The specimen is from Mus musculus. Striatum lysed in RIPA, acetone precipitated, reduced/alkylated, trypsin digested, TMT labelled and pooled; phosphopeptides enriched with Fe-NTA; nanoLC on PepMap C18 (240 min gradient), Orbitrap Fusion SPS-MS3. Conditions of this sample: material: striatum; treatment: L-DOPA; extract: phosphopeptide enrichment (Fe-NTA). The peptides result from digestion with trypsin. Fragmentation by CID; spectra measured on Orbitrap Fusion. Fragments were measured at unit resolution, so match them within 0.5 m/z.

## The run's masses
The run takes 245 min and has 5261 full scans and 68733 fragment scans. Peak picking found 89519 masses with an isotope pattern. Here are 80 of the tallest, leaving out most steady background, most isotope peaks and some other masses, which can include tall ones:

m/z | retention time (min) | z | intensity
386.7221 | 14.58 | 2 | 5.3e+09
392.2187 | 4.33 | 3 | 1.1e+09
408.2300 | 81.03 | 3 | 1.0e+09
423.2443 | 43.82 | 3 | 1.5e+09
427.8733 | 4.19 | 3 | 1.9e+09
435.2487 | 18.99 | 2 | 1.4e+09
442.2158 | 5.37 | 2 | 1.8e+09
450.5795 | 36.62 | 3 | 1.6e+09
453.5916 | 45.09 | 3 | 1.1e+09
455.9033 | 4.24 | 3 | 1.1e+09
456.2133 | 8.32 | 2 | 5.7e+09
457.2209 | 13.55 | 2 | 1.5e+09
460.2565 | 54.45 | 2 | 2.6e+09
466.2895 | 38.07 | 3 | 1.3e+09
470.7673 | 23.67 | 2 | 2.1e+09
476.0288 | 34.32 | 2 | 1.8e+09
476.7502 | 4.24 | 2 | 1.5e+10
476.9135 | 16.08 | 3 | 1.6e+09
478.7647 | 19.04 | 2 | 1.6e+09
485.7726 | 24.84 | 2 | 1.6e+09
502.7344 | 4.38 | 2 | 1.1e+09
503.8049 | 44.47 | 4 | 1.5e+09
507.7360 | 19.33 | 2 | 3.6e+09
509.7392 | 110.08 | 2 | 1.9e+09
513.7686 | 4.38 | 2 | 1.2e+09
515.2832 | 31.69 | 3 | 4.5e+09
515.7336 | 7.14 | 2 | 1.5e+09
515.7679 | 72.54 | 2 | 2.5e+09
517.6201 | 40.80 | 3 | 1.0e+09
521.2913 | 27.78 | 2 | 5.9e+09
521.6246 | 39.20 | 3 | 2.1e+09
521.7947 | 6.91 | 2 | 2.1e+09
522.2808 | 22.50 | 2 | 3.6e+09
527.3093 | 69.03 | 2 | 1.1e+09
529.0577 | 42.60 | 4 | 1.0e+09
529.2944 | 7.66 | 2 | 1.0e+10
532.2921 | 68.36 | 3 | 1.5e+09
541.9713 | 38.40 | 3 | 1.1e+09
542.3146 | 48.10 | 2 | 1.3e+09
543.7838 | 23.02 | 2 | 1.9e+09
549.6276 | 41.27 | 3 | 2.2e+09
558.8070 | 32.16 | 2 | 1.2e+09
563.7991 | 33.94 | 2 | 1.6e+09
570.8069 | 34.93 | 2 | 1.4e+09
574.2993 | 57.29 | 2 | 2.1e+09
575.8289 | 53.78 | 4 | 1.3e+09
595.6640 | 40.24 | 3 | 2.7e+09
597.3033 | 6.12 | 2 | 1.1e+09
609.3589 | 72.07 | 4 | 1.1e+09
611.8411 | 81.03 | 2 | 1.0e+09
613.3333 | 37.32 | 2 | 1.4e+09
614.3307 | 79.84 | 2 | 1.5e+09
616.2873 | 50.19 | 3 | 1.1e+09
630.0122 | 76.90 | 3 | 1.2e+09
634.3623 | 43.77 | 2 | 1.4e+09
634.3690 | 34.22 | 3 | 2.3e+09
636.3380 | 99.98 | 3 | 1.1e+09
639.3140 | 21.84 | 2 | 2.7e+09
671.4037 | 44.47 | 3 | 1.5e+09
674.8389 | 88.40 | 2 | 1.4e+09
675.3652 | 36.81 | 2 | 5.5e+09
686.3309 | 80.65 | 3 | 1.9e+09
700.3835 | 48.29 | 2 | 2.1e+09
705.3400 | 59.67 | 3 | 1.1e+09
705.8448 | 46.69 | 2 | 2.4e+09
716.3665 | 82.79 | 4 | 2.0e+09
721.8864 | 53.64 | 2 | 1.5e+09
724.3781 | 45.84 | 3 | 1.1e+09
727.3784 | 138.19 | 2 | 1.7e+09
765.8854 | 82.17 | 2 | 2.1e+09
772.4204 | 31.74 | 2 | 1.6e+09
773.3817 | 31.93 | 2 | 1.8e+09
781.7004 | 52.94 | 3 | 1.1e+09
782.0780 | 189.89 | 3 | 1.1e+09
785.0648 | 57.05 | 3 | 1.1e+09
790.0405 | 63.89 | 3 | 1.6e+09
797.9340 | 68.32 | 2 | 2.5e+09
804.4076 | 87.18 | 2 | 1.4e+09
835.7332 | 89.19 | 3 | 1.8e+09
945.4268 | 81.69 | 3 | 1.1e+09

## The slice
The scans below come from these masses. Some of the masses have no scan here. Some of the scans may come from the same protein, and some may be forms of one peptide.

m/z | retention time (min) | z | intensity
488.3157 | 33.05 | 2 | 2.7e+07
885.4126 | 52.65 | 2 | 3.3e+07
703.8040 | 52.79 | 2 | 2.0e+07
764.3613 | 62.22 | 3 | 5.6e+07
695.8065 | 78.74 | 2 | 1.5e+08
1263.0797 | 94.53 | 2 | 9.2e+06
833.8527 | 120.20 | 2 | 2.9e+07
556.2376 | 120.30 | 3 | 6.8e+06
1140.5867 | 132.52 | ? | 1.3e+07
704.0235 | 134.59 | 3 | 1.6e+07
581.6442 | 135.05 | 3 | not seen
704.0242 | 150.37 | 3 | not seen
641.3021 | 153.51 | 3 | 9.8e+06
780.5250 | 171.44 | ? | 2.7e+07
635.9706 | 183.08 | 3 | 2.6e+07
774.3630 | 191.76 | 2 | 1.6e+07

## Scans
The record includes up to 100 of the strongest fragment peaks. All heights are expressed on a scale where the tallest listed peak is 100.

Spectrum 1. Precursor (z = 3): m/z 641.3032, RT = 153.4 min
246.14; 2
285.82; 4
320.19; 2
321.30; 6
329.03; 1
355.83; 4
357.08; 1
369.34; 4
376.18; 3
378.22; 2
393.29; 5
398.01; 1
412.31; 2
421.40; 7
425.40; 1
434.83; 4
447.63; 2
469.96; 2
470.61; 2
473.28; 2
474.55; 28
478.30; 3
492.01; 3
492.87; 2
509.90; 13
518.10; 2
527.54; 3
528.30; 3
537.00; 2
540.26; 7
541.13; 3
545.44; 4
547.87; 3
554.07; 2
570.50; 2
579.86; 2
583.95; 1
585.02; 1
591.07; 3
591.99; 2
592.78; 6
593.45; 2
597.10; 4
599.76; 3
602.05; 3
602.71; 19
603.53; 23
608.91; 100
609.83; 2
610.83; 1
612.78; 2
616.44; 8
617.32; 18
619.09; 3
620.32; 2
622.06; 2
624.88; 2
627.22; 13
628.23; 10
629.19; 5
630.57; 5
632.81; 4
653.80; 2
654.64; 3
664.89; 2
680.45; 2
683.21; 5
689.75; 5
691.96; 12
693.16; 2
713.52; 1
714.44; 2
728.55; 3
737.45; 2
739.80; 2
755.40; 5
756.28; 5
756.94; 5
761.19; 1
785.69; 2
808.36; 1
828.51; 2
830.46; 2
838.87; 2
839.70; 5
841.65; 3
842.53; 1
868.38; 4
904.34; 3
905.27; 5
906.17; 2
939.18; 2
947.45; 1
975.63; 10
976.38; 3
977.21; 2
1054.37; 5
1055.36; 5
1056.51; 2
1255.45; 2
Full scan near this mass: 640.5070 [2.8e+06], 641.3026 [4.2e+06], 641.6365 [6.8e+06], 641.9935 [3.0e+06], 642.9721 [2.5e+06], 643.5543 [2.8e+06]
Proposed peptide: (tmt)-DLNS(ph)SIDLQSFM(ox)AR
Assignment confidence: favoured
Not ruled out: (tmt)-DLNSS(ph)IDLQSFM(ox)AR (outside chance)
Positional isomers that this scan does not fully resolve.
Annotation under the best match: 246.14 = y2 | 393.29 = y3 | 540.26 = y4 | 627.22 = y5 | 755.40 = y6 | 868.38 = y7 | 434.83 = y7^2 | 1054.37 = b7 | 691.96 = b10^2 | 608.91 = precursor-H3PO4^3

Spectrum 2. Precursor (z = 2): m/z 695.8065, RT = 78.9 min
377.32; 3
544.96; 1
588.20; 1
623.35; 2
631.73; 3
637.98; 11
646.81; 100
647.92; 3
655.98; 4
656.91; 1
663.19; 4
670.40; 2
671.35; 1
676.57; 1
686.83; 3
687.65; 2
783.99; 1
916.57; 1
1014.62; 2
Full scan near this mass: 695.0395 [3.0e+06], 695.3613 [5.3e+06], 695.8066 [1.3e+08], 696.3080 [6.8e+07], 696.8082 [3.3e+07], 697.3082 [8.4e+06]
Proposed peptide: (tmt)-GLNS(ph)SMDMAR
Assignment confidence: outside chance
Not ruled out: (tmt)-GLNSS(ph)MDMAR (outside chance)
Positional isomers that this scan does not fully resolve.
Annotation under the best match: 377.32 = y3 | 663.19 = b4-H2O | 670.40 = b5-H3PO4 | 916.57 = b7-H3PO4 | 646.81 = precursor-H3PO4^2 | 686.83 = precursor-H2O^2

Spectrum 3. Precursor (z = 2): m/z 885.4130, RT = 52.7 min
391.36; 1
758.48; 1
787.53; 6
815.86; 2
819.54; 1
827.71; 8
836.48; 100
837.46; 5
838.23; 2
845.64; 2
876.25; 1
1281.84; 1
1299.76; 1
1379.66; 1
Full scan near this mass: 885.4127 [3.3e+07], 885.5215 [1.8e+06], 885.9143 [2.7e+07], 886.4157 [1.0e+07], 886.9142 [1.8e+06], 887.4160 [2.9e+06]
Proposed peptide: (tmt)-EYS(ph)K(tmt)SMDESR
Assignment confidence: outside chance
Not ruled out: (tmt)-EYSK(tmt)S(ph)MDESR (outside chance)
Positional isomers that this scan does not fully resolve.
Annotation under the best match: 1379.66 = b7 | 1281.84 = b7-H3PO4 | 836.48 = precursor-H3PO4^2

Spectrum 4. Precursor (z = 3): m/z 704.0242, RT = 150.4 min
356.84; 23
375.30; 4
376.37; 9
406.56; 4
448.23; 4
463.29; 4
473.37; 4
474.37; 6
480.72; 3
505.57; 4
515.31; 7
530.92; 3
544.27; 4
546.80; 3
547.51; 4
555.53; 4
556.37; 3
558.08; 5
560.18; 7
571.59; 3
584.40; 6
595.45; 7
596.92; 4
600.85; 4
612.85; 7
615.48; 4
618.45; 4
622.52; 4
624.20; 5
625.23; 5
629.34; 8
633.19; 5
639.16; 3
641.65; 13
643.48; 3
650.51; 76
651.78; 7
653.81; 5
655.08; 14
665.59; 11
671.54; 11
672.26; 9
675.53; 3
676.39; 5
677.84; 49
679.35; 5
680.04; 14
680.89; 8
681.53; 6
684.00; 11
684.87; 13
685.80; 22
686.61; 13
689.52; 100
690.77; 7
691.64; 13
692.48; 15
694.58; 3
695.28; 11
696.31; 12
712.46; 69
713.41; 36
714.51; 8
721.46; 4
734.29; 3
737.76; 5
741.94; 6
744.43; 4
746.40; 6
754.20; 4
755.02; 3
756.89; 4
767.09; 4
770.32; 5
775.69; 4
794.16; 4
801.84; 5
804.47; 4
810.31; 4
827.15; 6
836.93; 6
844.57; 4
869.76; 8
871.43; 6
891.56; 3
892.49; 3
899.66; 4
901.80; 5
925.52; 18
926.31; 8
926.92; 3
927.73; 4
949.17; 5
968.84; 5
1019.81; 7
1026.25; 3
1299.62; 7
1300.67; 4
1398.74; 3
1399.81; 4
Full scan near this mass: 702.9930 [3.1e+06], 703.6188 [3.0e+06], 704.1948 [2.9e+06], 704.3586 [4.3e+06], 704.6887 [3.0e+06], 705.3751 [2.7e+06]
Proposed peptide: (tmt)-LSQMGVTT(ph)DGVPAQQLR
Assignment confidence: favoured
Not ruled out: (tmt)-LSQMGVT(ph)TDGVPAQQLR (outside chance)
Positional isomers that this scan does not fully resolve.
Annotation under the best match: 544.27 = y4 | 615.48 = y5 | 712.46 = y6 | 356.84 = y6^2 | 689.52 = b4 | 746.40 = b5 | 1299.62 = b10 | 650.51 = b10^2 | 1398.74 = b11 | 695.28 = y6-NH3 | 672.26 = b4-NH3 | 671.54 = precursor-H3PO4^3 | 713.41 = y6 13C

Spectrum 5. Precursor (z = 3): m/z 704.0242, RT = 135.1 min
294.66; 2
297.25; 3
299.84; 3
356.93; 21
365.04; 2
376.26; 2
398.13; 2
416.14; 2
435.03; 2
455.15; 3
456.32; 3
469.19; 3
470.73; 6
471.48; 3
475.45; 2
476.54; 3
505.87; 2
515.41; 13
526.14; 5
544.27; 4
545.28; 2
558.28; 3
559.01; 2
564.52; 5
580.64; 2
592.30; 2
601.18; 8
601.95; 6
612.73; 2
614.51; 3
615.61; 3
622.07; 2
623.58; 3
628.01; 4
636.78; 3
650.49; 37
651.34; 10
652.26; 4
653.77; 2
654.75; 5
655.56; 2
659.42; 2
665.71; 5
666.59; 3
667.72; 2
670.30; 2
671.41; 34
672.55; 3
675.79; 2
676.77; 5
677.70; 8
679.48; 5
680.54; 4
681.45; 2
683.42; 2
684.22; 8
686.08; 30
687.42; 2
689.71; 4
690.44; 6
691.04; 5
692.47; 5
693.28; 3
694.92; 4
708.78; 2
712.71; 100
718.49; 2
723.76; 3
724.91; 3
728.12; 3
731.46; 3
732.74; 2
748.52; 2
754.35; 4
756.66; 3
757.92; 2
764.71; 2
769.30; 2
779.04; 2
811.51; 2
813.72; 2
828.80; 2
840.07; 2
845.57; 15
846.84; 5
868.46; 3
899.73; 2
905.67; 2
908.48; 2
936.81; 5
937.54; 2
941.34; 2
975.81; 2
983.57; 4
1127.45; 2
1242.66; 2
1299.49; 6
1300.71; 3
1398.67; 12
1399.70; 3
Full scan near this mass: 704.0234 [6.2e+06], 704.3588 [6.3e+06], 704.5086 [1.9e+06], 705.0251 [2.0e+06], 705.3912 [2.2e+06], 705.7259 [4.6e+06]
Proposed peptide: (tmt)-LSQMGVT(ph)TDGVPAQQLR
Assignment confidence: favoured
Not ruled out: (tmt)-LSQMGVTT(ph)DGVPAQQLR (outside chance)
Positional isomers that this scan does not fully resolve.
Annotation under the best match: 544.27 = y4 | 712.71 = y6 | 356.93 = y6^2 | 811.51 = y7 | 868.46 = y8 | 983.57 = y9 | 558.28 = b3 | 845.57 = b6 | 1127.45 = b8 | 1299.49 = b10 | 650.49 = b10^2 | 1398.67 = b11 | 515.41 = b8-H3PO4^2 | 671.41 = precursor-H3PO4^3 | 1399.70 = b11 13C

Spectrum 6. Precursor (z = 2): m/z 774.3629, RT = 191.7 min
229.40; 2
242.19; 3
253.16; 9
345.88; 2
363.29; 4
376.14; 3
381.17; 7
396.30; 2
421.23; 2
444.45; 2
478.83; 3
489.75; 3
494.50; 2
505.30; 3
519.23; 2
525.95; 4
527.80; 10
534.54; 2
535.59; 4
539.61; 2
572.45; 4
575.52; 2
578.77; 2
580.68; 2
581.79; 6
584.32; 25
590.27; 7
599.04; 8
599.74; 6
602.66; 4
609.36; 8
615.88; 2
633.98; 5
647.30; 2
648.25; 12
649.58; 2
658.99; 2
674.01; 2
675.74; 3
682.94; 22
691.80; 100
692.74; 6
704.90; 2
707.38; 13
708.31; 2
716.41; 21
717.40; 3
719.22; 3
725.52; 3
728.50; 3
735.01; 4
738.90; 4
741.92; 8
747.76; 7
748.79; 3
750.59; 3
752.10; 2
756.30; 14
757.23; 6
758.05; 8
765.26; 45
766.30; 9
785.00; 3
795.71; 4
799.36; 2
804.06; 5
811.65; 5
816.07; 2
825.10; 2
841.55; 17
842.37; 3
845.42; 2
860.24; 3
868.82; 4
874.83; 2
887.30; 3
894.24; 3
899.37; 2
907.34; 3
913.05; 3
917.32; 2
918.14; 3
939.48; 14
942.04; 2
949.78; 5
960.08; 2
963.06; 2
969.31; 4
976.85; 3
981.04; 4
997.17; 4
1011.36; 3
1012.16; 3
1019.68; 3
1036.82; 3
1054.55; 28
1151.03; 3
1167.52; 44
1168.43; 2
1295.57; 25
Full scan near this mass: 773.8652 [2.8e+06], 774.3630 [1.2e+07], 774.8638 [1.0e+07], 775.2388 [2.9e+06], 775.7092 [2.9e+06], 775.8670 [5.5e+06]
Proposed peptide: (tmt)-DLNSS(ph)IDLQSF
Assignment confidence: uncertain
Not ruled out: (tmt)-DLNS(ph)SIDLQSF (uncertain)
Positional isomers that this scan does not fully resolve.
Annotation under the best match: 253.16 = y2 | 381.17 = y3 | 609.36 = y5 | 572.45 = b3 | 939.48 = b6 | 1054.55 = b7 | 1167.52 = b8 | 1295.57 = b9 | 728.50 = b5-H3PO4 | 841.55 = b6-H3PO4 | 765.26 = precursor-H2O^2 | 842.37 = b6-H3PO4 13C | 1168.43 = b8 13C

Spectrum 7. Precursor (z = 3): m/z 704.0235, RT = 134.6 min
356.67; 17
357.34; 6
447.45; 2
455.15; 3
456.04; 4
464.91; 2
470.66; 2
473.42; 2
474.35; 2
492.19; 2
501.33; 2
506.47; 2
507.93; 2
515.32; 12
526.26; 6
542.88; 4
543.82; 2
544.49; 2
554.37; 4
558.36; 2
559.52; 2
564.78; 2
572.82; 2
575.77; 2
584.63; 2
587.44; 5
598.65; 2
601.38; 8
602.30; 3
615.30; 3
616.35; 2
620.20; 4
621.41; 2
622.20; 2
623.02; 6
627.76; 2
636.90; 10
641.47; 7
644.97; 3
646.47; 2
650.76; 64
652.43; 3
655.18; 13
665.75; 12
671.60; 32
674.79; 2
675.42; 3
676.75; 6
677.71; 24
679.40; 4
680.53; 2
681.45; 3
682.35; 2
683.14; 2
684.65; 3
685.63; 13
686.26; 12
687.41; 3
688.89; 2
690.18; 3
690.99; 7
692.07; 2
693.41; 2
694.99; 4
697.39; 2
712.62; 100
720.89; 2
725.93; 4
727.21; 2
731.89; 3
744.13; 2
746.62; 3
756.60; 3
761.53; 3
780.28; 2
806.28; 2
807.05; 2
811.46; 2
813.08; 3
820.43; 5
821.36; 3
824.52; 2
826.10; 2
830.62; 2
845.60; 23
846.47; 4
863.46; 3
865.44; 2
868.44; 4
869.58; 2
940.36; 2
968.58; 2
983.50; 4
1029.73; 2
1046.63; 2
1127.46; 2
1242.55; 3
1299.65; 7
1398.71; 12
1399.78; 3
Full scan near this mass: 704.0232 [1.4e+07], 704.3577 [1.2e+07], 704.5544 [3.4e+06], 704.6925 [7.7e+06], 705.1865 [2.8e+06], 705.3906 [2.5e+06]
Proposed peptide: (tmt)-LSQMGVT(ph)TDGVPAQQLR
Assignment confidence: favoured
Not ruled out: (tmt)-LSQMGVTT(ph)DGVPAQQLR (outside chance)
Positional isomers that this scan does not fully resolve.
Annotation under the best match: 615.30 = y5 | 712.62 = y6 | 356.67 = y6^2 | 811.46 = y7 | 868.44 = y8 | 983.50 = y9 | 542.88 = y10^2 | 558.36 = b3 | 746.62 = b5 | 845.60 = b6 | 1242.55 = b9 | 1299.65 = b10 | 650.76 = b10^2 | 1398.71 = b11 | 584.63 = y11-H3PO4^2 | 1029.73 = b8-H3PO4 | 515.32 = b8-H3PO4^2 | 601.38 = b10-H3PO4^2 | 671.60 = precursor-H3PO4^3 | 846.47 = b6 13C | 869.58 = y8 13C | 1399.78 = b11 13C

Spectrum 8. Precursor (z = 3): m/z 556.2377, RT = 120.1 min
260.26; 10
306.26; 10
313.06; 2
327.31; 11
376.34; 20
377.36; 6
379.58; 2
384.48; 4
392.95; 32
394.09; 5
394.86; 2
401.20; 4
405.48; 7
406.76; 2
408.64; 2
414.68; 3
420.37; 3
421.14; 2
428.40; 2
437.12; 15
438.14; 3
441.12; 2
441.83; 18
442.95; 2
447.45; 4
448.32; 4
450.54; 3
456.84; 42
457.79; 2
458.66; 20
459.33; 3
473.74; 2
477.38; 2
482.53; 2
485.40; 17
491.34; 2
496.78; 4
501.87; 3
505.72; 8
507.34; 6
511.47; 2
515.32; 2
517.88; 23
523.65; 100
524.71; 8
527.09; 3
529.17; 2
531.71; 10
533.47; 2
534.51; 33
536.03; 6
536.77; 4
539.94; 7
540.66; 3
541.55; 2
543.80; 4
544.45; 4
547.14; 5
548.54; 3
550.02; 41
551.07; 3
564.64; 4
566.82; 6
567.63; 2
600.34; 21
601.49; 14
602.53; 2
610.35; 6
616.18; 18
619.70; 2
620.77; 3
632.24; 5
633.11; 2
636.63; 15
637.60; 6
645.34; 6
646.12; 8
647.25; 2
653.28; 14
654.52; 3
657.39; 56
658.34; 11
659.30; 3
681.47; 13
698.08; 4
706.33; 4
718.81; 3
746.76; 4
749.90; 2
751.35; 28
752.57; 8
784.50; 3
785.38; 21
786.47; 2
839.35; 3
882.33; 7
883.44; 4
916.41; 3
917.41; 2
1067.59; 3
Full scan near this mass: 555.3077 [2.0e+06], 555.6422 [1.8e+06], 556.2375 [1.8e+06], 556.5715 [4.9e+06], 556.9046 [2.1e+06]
Proposed peptide: (tmt)-GPS(ph)AEMQGYMMR
Assignment confidence: secure
Annotation: 306.26 = y2 | 437.12 = y3 | 600.34 = y4 | 657.39 = y5 | 785.38 = y6 | 916.41 = y7 | 458.66 = y7^2 | 751.35 = b5 | 376.34 = b5^2 | 882.33 = b6 | 441.83 = b6^2 | 505.72 = b7^2 | 1067.59 = b8 | 534.51 = b8^2 | 616.18 = b9^2 | 681.47 = b10^2 | 327.31 = b5-H3PO4^2 | 784.50 = b6-H3PO4 | 456.84 = b7-H3PO4^2 | 485.40 = b8-H3PO4^2 | 566.82 = b9-H3PO4^2 | 392.95 = b6-H3PO4^2 or y6^2 | 523.65 = precursor-H3PO4^3 | 438.14 = y3 13C | 658.34 = y5 13C | 786.47 = y6 13C | 883.44 = b6 13C

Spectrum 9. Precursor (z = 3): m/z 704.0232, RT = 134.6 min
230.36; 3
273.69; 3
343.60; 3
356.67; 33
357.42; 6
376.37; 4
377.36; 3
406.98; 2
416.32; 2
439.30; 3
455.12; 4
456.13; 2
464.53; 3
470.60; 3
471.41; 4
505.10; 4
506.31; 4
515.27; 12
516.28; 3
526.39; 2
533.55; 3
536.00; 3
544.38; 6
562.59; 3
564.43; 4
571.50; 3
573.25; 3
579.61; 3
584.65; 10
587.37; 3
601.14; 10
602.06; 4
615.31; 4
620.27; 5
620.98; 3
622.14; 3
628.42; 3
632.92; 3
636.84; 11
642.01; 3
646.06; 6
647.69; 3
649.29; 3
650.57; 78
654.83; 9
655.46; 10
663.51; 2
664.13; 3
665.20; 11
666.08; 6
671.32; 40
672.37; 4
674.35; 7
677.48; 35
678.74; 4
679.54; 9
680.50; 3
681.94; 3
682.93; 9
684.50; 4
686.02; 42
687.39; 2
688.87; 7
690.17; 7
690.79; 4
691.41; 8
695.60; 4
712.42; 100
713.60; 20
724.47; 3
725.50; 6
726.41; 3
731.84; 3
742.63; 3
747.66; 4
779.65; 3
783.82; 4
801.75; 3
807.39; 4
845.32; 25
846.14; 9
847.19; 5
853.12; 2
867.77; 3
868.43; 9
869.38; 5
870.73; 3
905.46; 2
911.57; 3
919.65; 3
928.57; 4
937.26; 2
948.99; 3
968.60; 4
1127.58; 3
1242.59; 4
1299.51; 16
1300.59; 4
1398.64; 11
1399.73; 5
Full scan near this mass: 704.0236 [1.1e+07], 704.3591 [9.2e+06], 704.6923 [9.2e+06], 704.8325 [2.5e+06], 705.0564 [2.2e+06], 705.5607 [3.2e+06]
Proposed peptide: (tmt)-LSQMGVT(ph)TDGVPAQQLR
Assignment confidence: favoured
Not ruled out: (tmt)-LSQMGVTT(ph)DGVPAQQLR (outside chance)
Positional isomers that this scan does not fully resolve.
Annotation under the best match: 416.32 = y3 | 544.38 = y4 | 615.31 = y5 | 712.42 = y6 | 356.67 = y6^2 | 868.43 = y8 | 682.93 = y12^2 | 845.32 = b6 | 1127.58 = b8 | 1242.59 = b9 | 1299.51 = b10 | 650.57 = b10^2 | 1398.64 = b11 | 783.82 = b13^2 | 584.65 = y11-H3PO4^2 | 515.27 = b8-H3PO4^2 | 601.14 = b10-H3PO4^2 | 671.32 = precursor-H3PO4^3 | 713.60 = y6 13C | 846.14 = b6 13C | 869.38 = y8 13C | 1399.73 = b11 13C

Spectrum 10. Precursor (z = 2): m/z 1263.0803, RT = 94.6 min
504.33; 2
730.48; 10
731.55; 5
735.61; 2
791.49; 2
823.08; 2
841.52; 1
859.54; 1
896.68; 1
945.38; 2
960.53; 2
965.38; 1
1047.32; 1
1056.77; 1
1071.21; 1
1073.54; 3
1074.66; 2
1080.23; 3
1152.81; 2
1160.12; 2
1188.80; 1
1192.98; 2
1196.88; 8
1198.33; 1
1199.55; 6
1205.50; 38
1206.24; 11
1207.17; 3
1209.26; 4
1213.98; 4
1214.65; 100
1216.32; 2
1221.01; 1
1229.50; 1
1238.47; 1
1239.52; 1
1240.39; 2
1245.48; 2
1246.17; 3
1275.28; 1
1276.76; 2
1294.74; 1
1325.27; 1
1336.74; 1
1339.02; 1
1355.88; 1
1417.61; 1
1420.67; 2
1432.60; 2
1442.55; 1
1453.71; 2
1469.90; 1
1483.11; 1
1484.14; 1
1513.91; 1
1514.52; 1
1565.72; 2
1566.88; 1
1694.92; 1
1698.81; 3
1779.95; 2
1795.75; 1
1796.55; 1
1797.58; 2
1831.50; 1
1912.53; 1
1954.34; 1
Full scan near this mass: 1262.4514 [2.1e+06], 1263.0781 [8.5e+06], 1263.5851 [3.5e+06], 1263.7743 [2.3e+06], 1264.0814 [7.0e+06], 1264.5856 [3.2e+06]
Proposed peptide: (tmt)-SSPAYC(cam)TSS(ph)SDITEPEQK(tmt)
Assignment confidence: outside chance
Not ruled out: (tmt)-SSPAYC(cam)TSSS(ph)DITEPEQK(tmt) (outside chance); (tmt)-SSPAYC(cam)T(ph)SSSDITEPEQK(tmt) (outside chance); (tmt)-SSPAYC(cam)TS(ph)SSDITEPEQK(tmt) (outside chance)
Positional isomers that this scan does not fully resolve.
Annotation under the best match: 730.48 = y4 | 960.53 = y6 | 1073.54 = y7 | 1152.81 = b9-H3PO4 | 1239.52 = b10-H3PO4 | 731.55 = y4 13C | 1074.66 = y7 13C

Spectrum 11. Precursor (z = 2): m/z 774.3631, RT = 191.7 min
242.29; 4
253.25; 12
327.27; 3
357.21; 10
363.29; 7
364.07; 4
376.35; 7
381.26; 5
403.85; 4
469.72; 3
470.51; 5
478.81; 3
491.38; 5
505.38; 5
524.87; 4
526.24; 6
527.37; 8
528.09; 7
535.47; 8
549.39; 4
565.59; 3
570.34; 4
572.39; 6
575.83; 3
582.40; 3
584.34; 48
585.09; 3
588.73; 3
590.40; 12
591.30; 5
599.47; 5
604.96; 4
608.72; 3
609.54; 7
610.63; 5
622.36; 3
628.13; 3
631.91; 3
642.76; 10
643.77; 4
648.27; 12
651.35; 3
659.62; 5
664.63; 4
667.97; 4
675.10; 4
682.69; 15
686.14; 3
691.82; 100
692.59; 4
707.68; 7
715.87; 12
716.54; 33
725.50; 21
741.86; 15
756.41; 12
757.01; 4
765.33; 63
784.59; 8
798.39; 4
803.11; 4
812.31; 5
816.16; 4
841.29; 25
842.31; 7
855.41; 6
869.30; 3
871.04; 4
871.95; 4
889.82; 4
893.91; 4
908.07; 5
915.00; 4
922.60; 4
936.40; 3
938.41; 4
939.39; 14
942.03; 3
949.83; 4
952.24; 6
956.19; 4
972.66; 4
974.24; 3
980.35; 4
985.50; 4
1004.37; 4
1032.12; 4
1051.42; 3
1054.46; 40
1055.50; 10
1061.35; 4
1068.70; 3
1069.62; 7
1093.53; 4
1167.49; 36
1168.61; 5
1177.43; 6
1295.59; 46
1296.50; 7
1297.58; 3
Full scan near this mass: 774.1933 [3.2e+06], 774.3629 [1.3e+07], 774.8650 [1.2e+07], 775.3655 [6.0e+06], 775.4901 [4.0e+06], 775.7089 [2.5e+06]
Proposed peptide: (tmt)-DLNSS(ph)IDLQSF
Assignment confidence: favoured
Not ruled out: (tmt)-DLNS(ph)SIDLQSF (outside chance)
Positional isomers that this scan does not fully resolve.
Annotation under the best match: 253.25 = y2 | 381.26 = y3 | 572.39 = b3 | 939.39 = b6 | 1054.46 = b7 | 1167.49 = b8 | 1295.59 = b9 | 1069.62 = b8-H3PO4 | 798.39 = a5 | 725.50 = precursor-H3PO4^2 | 765.33 = precursor-H2O^2 | 1055.50 = b7 13C | 1168.61 = b8 13C | 1296.50 = b9 13C

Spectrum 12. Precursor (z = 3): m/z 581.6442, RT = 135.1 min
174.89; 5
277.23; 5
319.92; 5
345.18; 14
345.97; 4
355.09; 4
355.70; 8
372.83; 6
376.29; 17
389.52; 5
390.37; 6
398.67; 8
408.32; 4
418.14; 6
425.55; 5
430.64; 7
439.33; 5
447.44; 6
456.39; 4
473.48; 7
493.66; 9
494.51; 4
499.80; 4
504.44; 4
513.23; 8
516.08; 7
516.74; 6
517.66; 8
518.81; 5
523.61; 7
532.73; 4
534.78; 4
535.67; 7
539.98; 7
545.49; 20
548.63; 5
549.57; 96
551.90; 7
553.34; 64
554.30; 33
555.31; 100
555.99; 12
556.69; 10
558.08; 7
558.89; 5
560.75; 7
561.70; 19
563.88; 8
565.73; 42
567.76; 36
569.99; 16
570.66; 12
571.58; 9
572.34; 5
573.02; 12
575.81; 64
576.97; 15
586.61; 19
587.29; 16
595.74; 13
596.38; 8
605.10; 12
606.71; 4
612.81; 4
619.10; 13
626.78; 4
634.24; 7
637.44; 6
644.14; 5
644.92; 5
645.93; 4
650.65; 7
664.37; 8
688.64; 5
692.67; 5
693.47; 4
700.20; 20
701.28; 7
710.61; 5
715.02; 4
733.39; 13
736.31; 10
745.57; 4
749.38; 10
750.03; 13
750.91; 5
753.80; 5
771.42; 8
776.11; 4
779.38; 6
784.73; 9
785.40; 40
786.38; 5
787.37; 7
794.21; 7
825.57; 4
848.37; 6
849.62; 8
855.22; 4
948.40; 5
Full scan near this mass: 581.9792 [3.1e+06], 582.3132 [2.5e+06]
Proposed peptide: (tmt)-DLFY(ph)VSRPPLAR
Assignment confidence: probable
Not ruled out: (tmt)-DLFYVS(ph)RPPLAR (outside chance)
Positional isomers that this scan does not fully resolve.
Annotation under the best match: 456.39 = y4 | 553.34 = y5 | 398.67 = y7^2 | 569.99 = y9^2 | 700.20 = y11^2 | 345.18 = b1 | 848.37 = b4 | 517.66 = b6^2 | 595.74 = b7^2 | 749.38 = b10^2 | 785.40 = b11^2 | 575.81 = precursor-H2O^3

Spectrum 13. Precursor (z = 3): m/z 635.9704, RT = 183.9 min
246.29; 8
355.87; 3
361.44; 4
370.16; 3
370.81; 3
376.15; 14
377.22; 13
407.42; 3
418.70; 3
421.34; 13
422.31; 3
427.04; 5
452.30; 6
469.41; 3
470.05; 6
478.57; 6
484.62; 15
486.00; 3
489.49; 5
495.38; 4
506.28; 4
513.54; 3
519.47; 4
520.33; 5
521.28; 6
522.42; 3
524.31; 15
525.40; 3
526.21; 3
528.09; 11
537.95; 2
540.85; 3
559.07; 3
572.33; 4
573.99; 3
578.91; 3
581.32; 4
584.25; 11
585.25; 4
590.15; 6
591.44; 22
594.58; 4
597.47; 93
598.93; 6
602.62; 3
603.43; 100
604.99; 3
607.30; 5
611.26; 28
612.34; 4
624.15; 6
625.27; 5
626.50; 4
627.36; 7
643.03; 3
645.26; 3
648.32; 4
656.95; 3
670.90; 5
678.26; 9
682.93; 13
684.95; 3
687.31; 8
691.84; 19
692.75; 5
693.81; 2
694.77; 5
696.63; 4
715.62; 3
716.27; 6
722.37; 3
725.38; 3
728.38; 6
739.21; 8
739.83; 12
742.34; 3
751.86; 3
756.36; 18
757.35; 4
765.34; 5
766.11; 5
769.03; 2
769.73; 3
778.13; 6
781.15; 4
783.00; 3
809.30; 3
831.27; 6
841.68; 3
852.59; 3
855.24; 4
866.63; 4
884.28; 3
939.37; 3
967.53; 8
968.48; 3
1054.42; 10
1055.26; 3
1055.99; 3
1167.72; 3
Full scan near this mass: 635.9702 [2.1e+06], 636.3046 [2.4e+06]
Proposed peptide: (tmt)-DLNSS(ph)IDLQSFMAR
Assignment confidence: favoured
Not ruled out: (tmt)-DLNS(ph)SIDLQSFMAR (outside chance)
Positional isomers that this scan does not fully resolve.
Annotation under the best match: 246.29 = y2 | 524.31 = y4 | 611.26 = y5 | 739.21 = y6 | 852.59 = y7 | 967.53 = y8 | 484.62 = y8^2 | 572.33 = b3 | 939.37 = b6 | 1054.42 = b7 | 528.09 = b7^2 | 1167.72 = b8 | 584.25 = b8^2 | 691.84 = b10^2 | 728.38 = b5-H3PO4 | 421.34 = b6-H3PO4^2 | 682.93 = b10-H2O^2 | 756.36 = b11-H2O^2 | 603.43 = precursor-H3PO4^3 | 525.40 = y4 13C | 612.34 = y5 13C | 968.48 = y8 13C | 1055.26 = b7 13C

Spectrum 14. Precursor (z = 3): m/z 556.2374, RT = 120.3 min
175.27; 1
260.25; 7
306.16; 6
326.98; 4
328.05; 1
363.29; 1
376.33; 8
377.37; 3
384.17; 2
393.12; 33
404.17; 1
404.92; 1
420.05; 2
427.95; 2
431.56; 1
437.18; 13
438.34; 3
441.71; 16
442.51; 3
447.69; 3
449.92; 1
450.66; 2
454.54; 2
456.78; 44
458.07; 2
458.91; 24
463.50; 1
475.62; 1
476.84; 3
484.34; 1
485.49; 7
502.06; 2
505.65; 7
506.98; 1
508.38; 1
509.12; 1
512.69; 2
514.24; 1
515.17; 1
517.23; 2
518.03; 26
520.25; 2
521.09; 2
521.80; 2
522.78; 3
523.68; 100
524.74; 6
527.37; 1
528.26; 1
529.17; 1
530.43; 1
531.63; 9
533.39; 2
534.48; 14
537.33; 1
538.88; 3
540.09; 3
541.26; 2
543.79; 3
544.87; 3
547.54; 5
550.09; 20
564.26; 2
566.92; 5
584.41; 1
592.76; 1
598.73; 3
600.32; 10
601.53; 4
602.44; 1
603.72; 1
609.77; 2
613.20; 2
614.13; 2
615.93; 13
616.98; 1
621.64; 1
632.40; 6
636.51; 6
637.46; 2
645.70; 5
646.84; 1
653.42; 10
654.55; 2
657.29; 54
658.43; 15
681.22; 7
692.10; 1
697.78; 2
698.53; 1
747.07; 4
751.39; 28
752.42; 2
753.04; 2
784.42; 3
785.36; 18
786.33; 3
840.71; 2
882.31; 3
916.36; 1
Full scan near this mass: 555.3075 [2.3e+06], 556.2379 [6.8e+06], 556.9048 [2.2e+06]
Same precursor as scan 8 and at about the same time. Shared peaks include that scan's b8^2, b9^2, y2, y3, y4, y5, y6 and y7^2.
Proposed peptide: (tmt)-GPS(ph)AEMQGYMMR
Assignment confidence: secure
Annotation: 306.16 = y2 | 437.18 = y3 | 600.32 = y4 | 657.29 = y5 | 785.36 = y6 | 393.12 = y6^2 | 458.91 = y7^2 | 751.39 = b5 | 376.33 = b5^2 | 882.31 = b6 | 441.71 = b6^2 | 534.48 = b8^2 | 615.93 = b9^2 | 653.42 = b5-H3PO4 | 784.42 = b6-H3PO4 | 456.78 = b7-H3PO4^2 | 566.92 = b9-H3PO4^2 | 632.40 = b10-H3PO4^2 | 523.68 = precursor-H3PO4^3 | 438.34 = y3 13C | 654.55 = b5-H3PO4 13C | 658.43 = y5 13C | 752.42 = b5 13C | 786.33 = y6 13C

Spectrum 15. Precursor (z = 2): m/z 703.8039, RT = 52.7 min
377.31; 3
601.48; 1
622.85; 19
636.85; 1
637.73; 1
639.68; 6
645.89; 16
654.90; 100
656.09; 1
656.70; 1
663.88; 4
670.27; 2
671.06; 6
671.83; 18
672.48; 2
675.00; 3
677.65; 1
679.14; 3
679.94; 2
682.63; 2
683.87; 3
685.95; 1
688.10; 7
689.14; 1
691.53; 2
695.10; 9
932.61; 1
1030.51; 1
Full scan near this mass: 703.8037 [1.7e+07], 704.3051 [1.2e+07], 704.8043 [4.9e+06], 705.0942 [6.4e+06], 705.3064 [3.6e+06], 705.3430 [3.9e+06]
Proposed peptide: (tmt)-GLNSS(ph)M(ox)DMAR
Assignment confidence: favoured
Not ruled out: (tmt)-GLNS(ph)SM(ox)DMAR (outside chance)
Positional isomers that this scan does not fully resolve.
Annotation under the best match: 377.31 = y3 | 1030.51 = b7 | 932.61 = b7-H3PO4 | 654.90 = precursor-H3PO4^2 | 695.10 = precursor-H2O^2

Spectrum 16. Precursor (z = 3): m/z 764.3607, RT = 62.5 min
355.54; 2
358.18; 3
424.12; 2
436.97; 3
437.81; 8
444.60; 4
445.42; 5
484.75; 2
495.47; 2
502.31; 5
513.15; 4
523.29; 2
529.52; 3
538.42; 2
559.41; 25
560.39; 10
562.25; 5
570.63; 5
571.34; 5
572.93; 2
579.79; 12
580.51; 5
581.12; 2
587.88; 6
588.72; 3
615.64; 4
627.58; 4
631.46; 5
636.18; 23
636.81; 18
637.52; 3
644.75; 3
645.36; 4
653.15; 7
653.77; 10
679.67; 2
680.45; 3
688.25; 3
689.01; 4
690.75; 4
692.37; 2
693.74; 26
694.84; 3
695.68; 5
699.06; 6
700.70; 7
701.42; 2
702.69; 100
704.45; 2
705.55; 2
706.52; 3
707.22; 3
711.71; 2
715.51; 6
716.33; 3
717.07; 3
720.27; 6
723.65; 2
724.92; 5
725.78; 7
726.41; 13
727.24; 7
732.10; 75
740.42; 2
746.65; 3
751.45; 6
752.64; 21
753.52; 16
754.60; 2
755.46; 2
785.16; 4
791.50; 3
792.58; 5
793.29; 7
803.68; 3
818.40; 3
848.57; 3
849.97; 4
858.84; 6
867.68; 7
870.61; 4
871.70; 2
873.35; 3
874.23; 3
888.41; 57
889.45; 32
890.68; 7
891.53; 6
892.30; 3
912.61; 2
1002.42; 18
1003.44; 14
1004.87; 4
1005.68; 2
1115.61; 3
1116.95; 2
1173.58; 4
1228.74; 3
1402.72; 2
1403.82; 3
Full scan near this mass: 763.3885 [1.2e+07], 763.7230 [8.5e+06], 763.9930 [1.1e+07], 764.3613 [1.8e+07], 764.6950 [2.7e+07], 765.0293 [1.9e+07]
Proposed peptide: (tmt)-QHS(ph)QTPSTLNPTMPASER
Assignment confidence: uncertain
Not ruled out: (tmt)-QHSQT(ph)PSTLNPTMPASER (uncertain)
Positional isomers that this scan does not fully resolve.
Annotation under the best match: 559.41 = y5 | 791.50 = y7 | 888.41 = y8 | 1002.42 = y9 | 1115.61 = y10 | 358.18 = b1 | 1403.82 = b10 | 702.69 = b10^2 | 579.79 = b8-H2O^2 | 636.18 = b9-H2O^2 | 653.77 = b10-H3PO4^2 | 752.64 = b12-H3PO4^2 | 693.74 = b10-H2O^2 or b10-NH3^2 | 732.10 = precursor-H3PO4^3 | 560.39 = y5 13C | 889.45 = y8 13C | 1003.44 = y9 13C

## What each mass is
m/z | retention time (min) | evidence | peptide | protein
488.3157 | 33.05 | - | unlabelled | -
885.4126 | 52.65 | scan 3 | (tmt)-EYS(ph)K(tmt)SMDESR (only a guess) | Syngap1, if the peptide is right
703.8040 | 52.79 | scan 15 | (tmt)-GLNSS(ph)M(ox)DMAR (site uncertain) | Syngap1
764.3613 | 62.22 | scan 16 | (tmt)-QHS(ph)QTPSTLNPTMPASER (site uncertain) | Syngap1
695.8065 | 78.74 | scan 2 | (tmt)-GLNS(ph)SMDMAR (only a guess) | Syngap1, if the peptide is right
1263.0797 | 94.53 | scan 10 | (tmt)-SSPAYC(cam)TSS(ph)SDITEPEQK(tmt) (only a guess) | Syngap1, if the peptide is right
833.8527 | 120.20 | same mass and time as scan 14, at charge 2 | (tmt)-GPS(ph)AEMQGYMMR | Syngap1
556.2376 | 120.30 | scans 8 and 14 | (tmt)-GPS(ph)AEMQGYMMR | Syngap1
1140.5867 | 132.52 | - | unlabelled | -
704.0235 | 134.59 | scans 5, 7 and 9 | (tmt)-LSQMGVT(ph)TDGVPAQQLR (site uncertain) | Syngap1
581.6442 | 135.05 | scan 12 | (tmt)-DLFY(ph)VSRPPLAR (site uncertain) | Syngap1
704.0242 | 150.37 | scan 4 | (tmt)-LSQMGVTT(ph)DGVPAQQLR (site uncertain) | Syngap1
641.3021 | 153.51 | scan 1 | (tmt)-DLNS(ph)SIDLQSFM(ox)AR (site uncertain) | Syngap1
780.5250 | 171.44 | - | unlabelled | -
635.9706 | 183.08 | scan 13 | (tmt)-DLNSS(ph)IDLQSFMAR (site uncertain) | Syngap1
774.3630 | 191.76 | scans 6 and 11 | (tmt)-DLNSS(ph)IDLQSF (site uncertain) | Syngap1

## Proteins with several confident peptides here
- Scans 1, 4, 5, 6, 7, 8, 9, 11, 12, 13, 14, 15 and 16: 7 peptides of Ras/Rap GTPase-activating protein SynGAP (Syngap1, F6SEU4). These scans cover residues 750-785, 804-815, 906-922 and 1133-1150 of its 1340 residues. Scans 2, 3 and 10 may belong here too.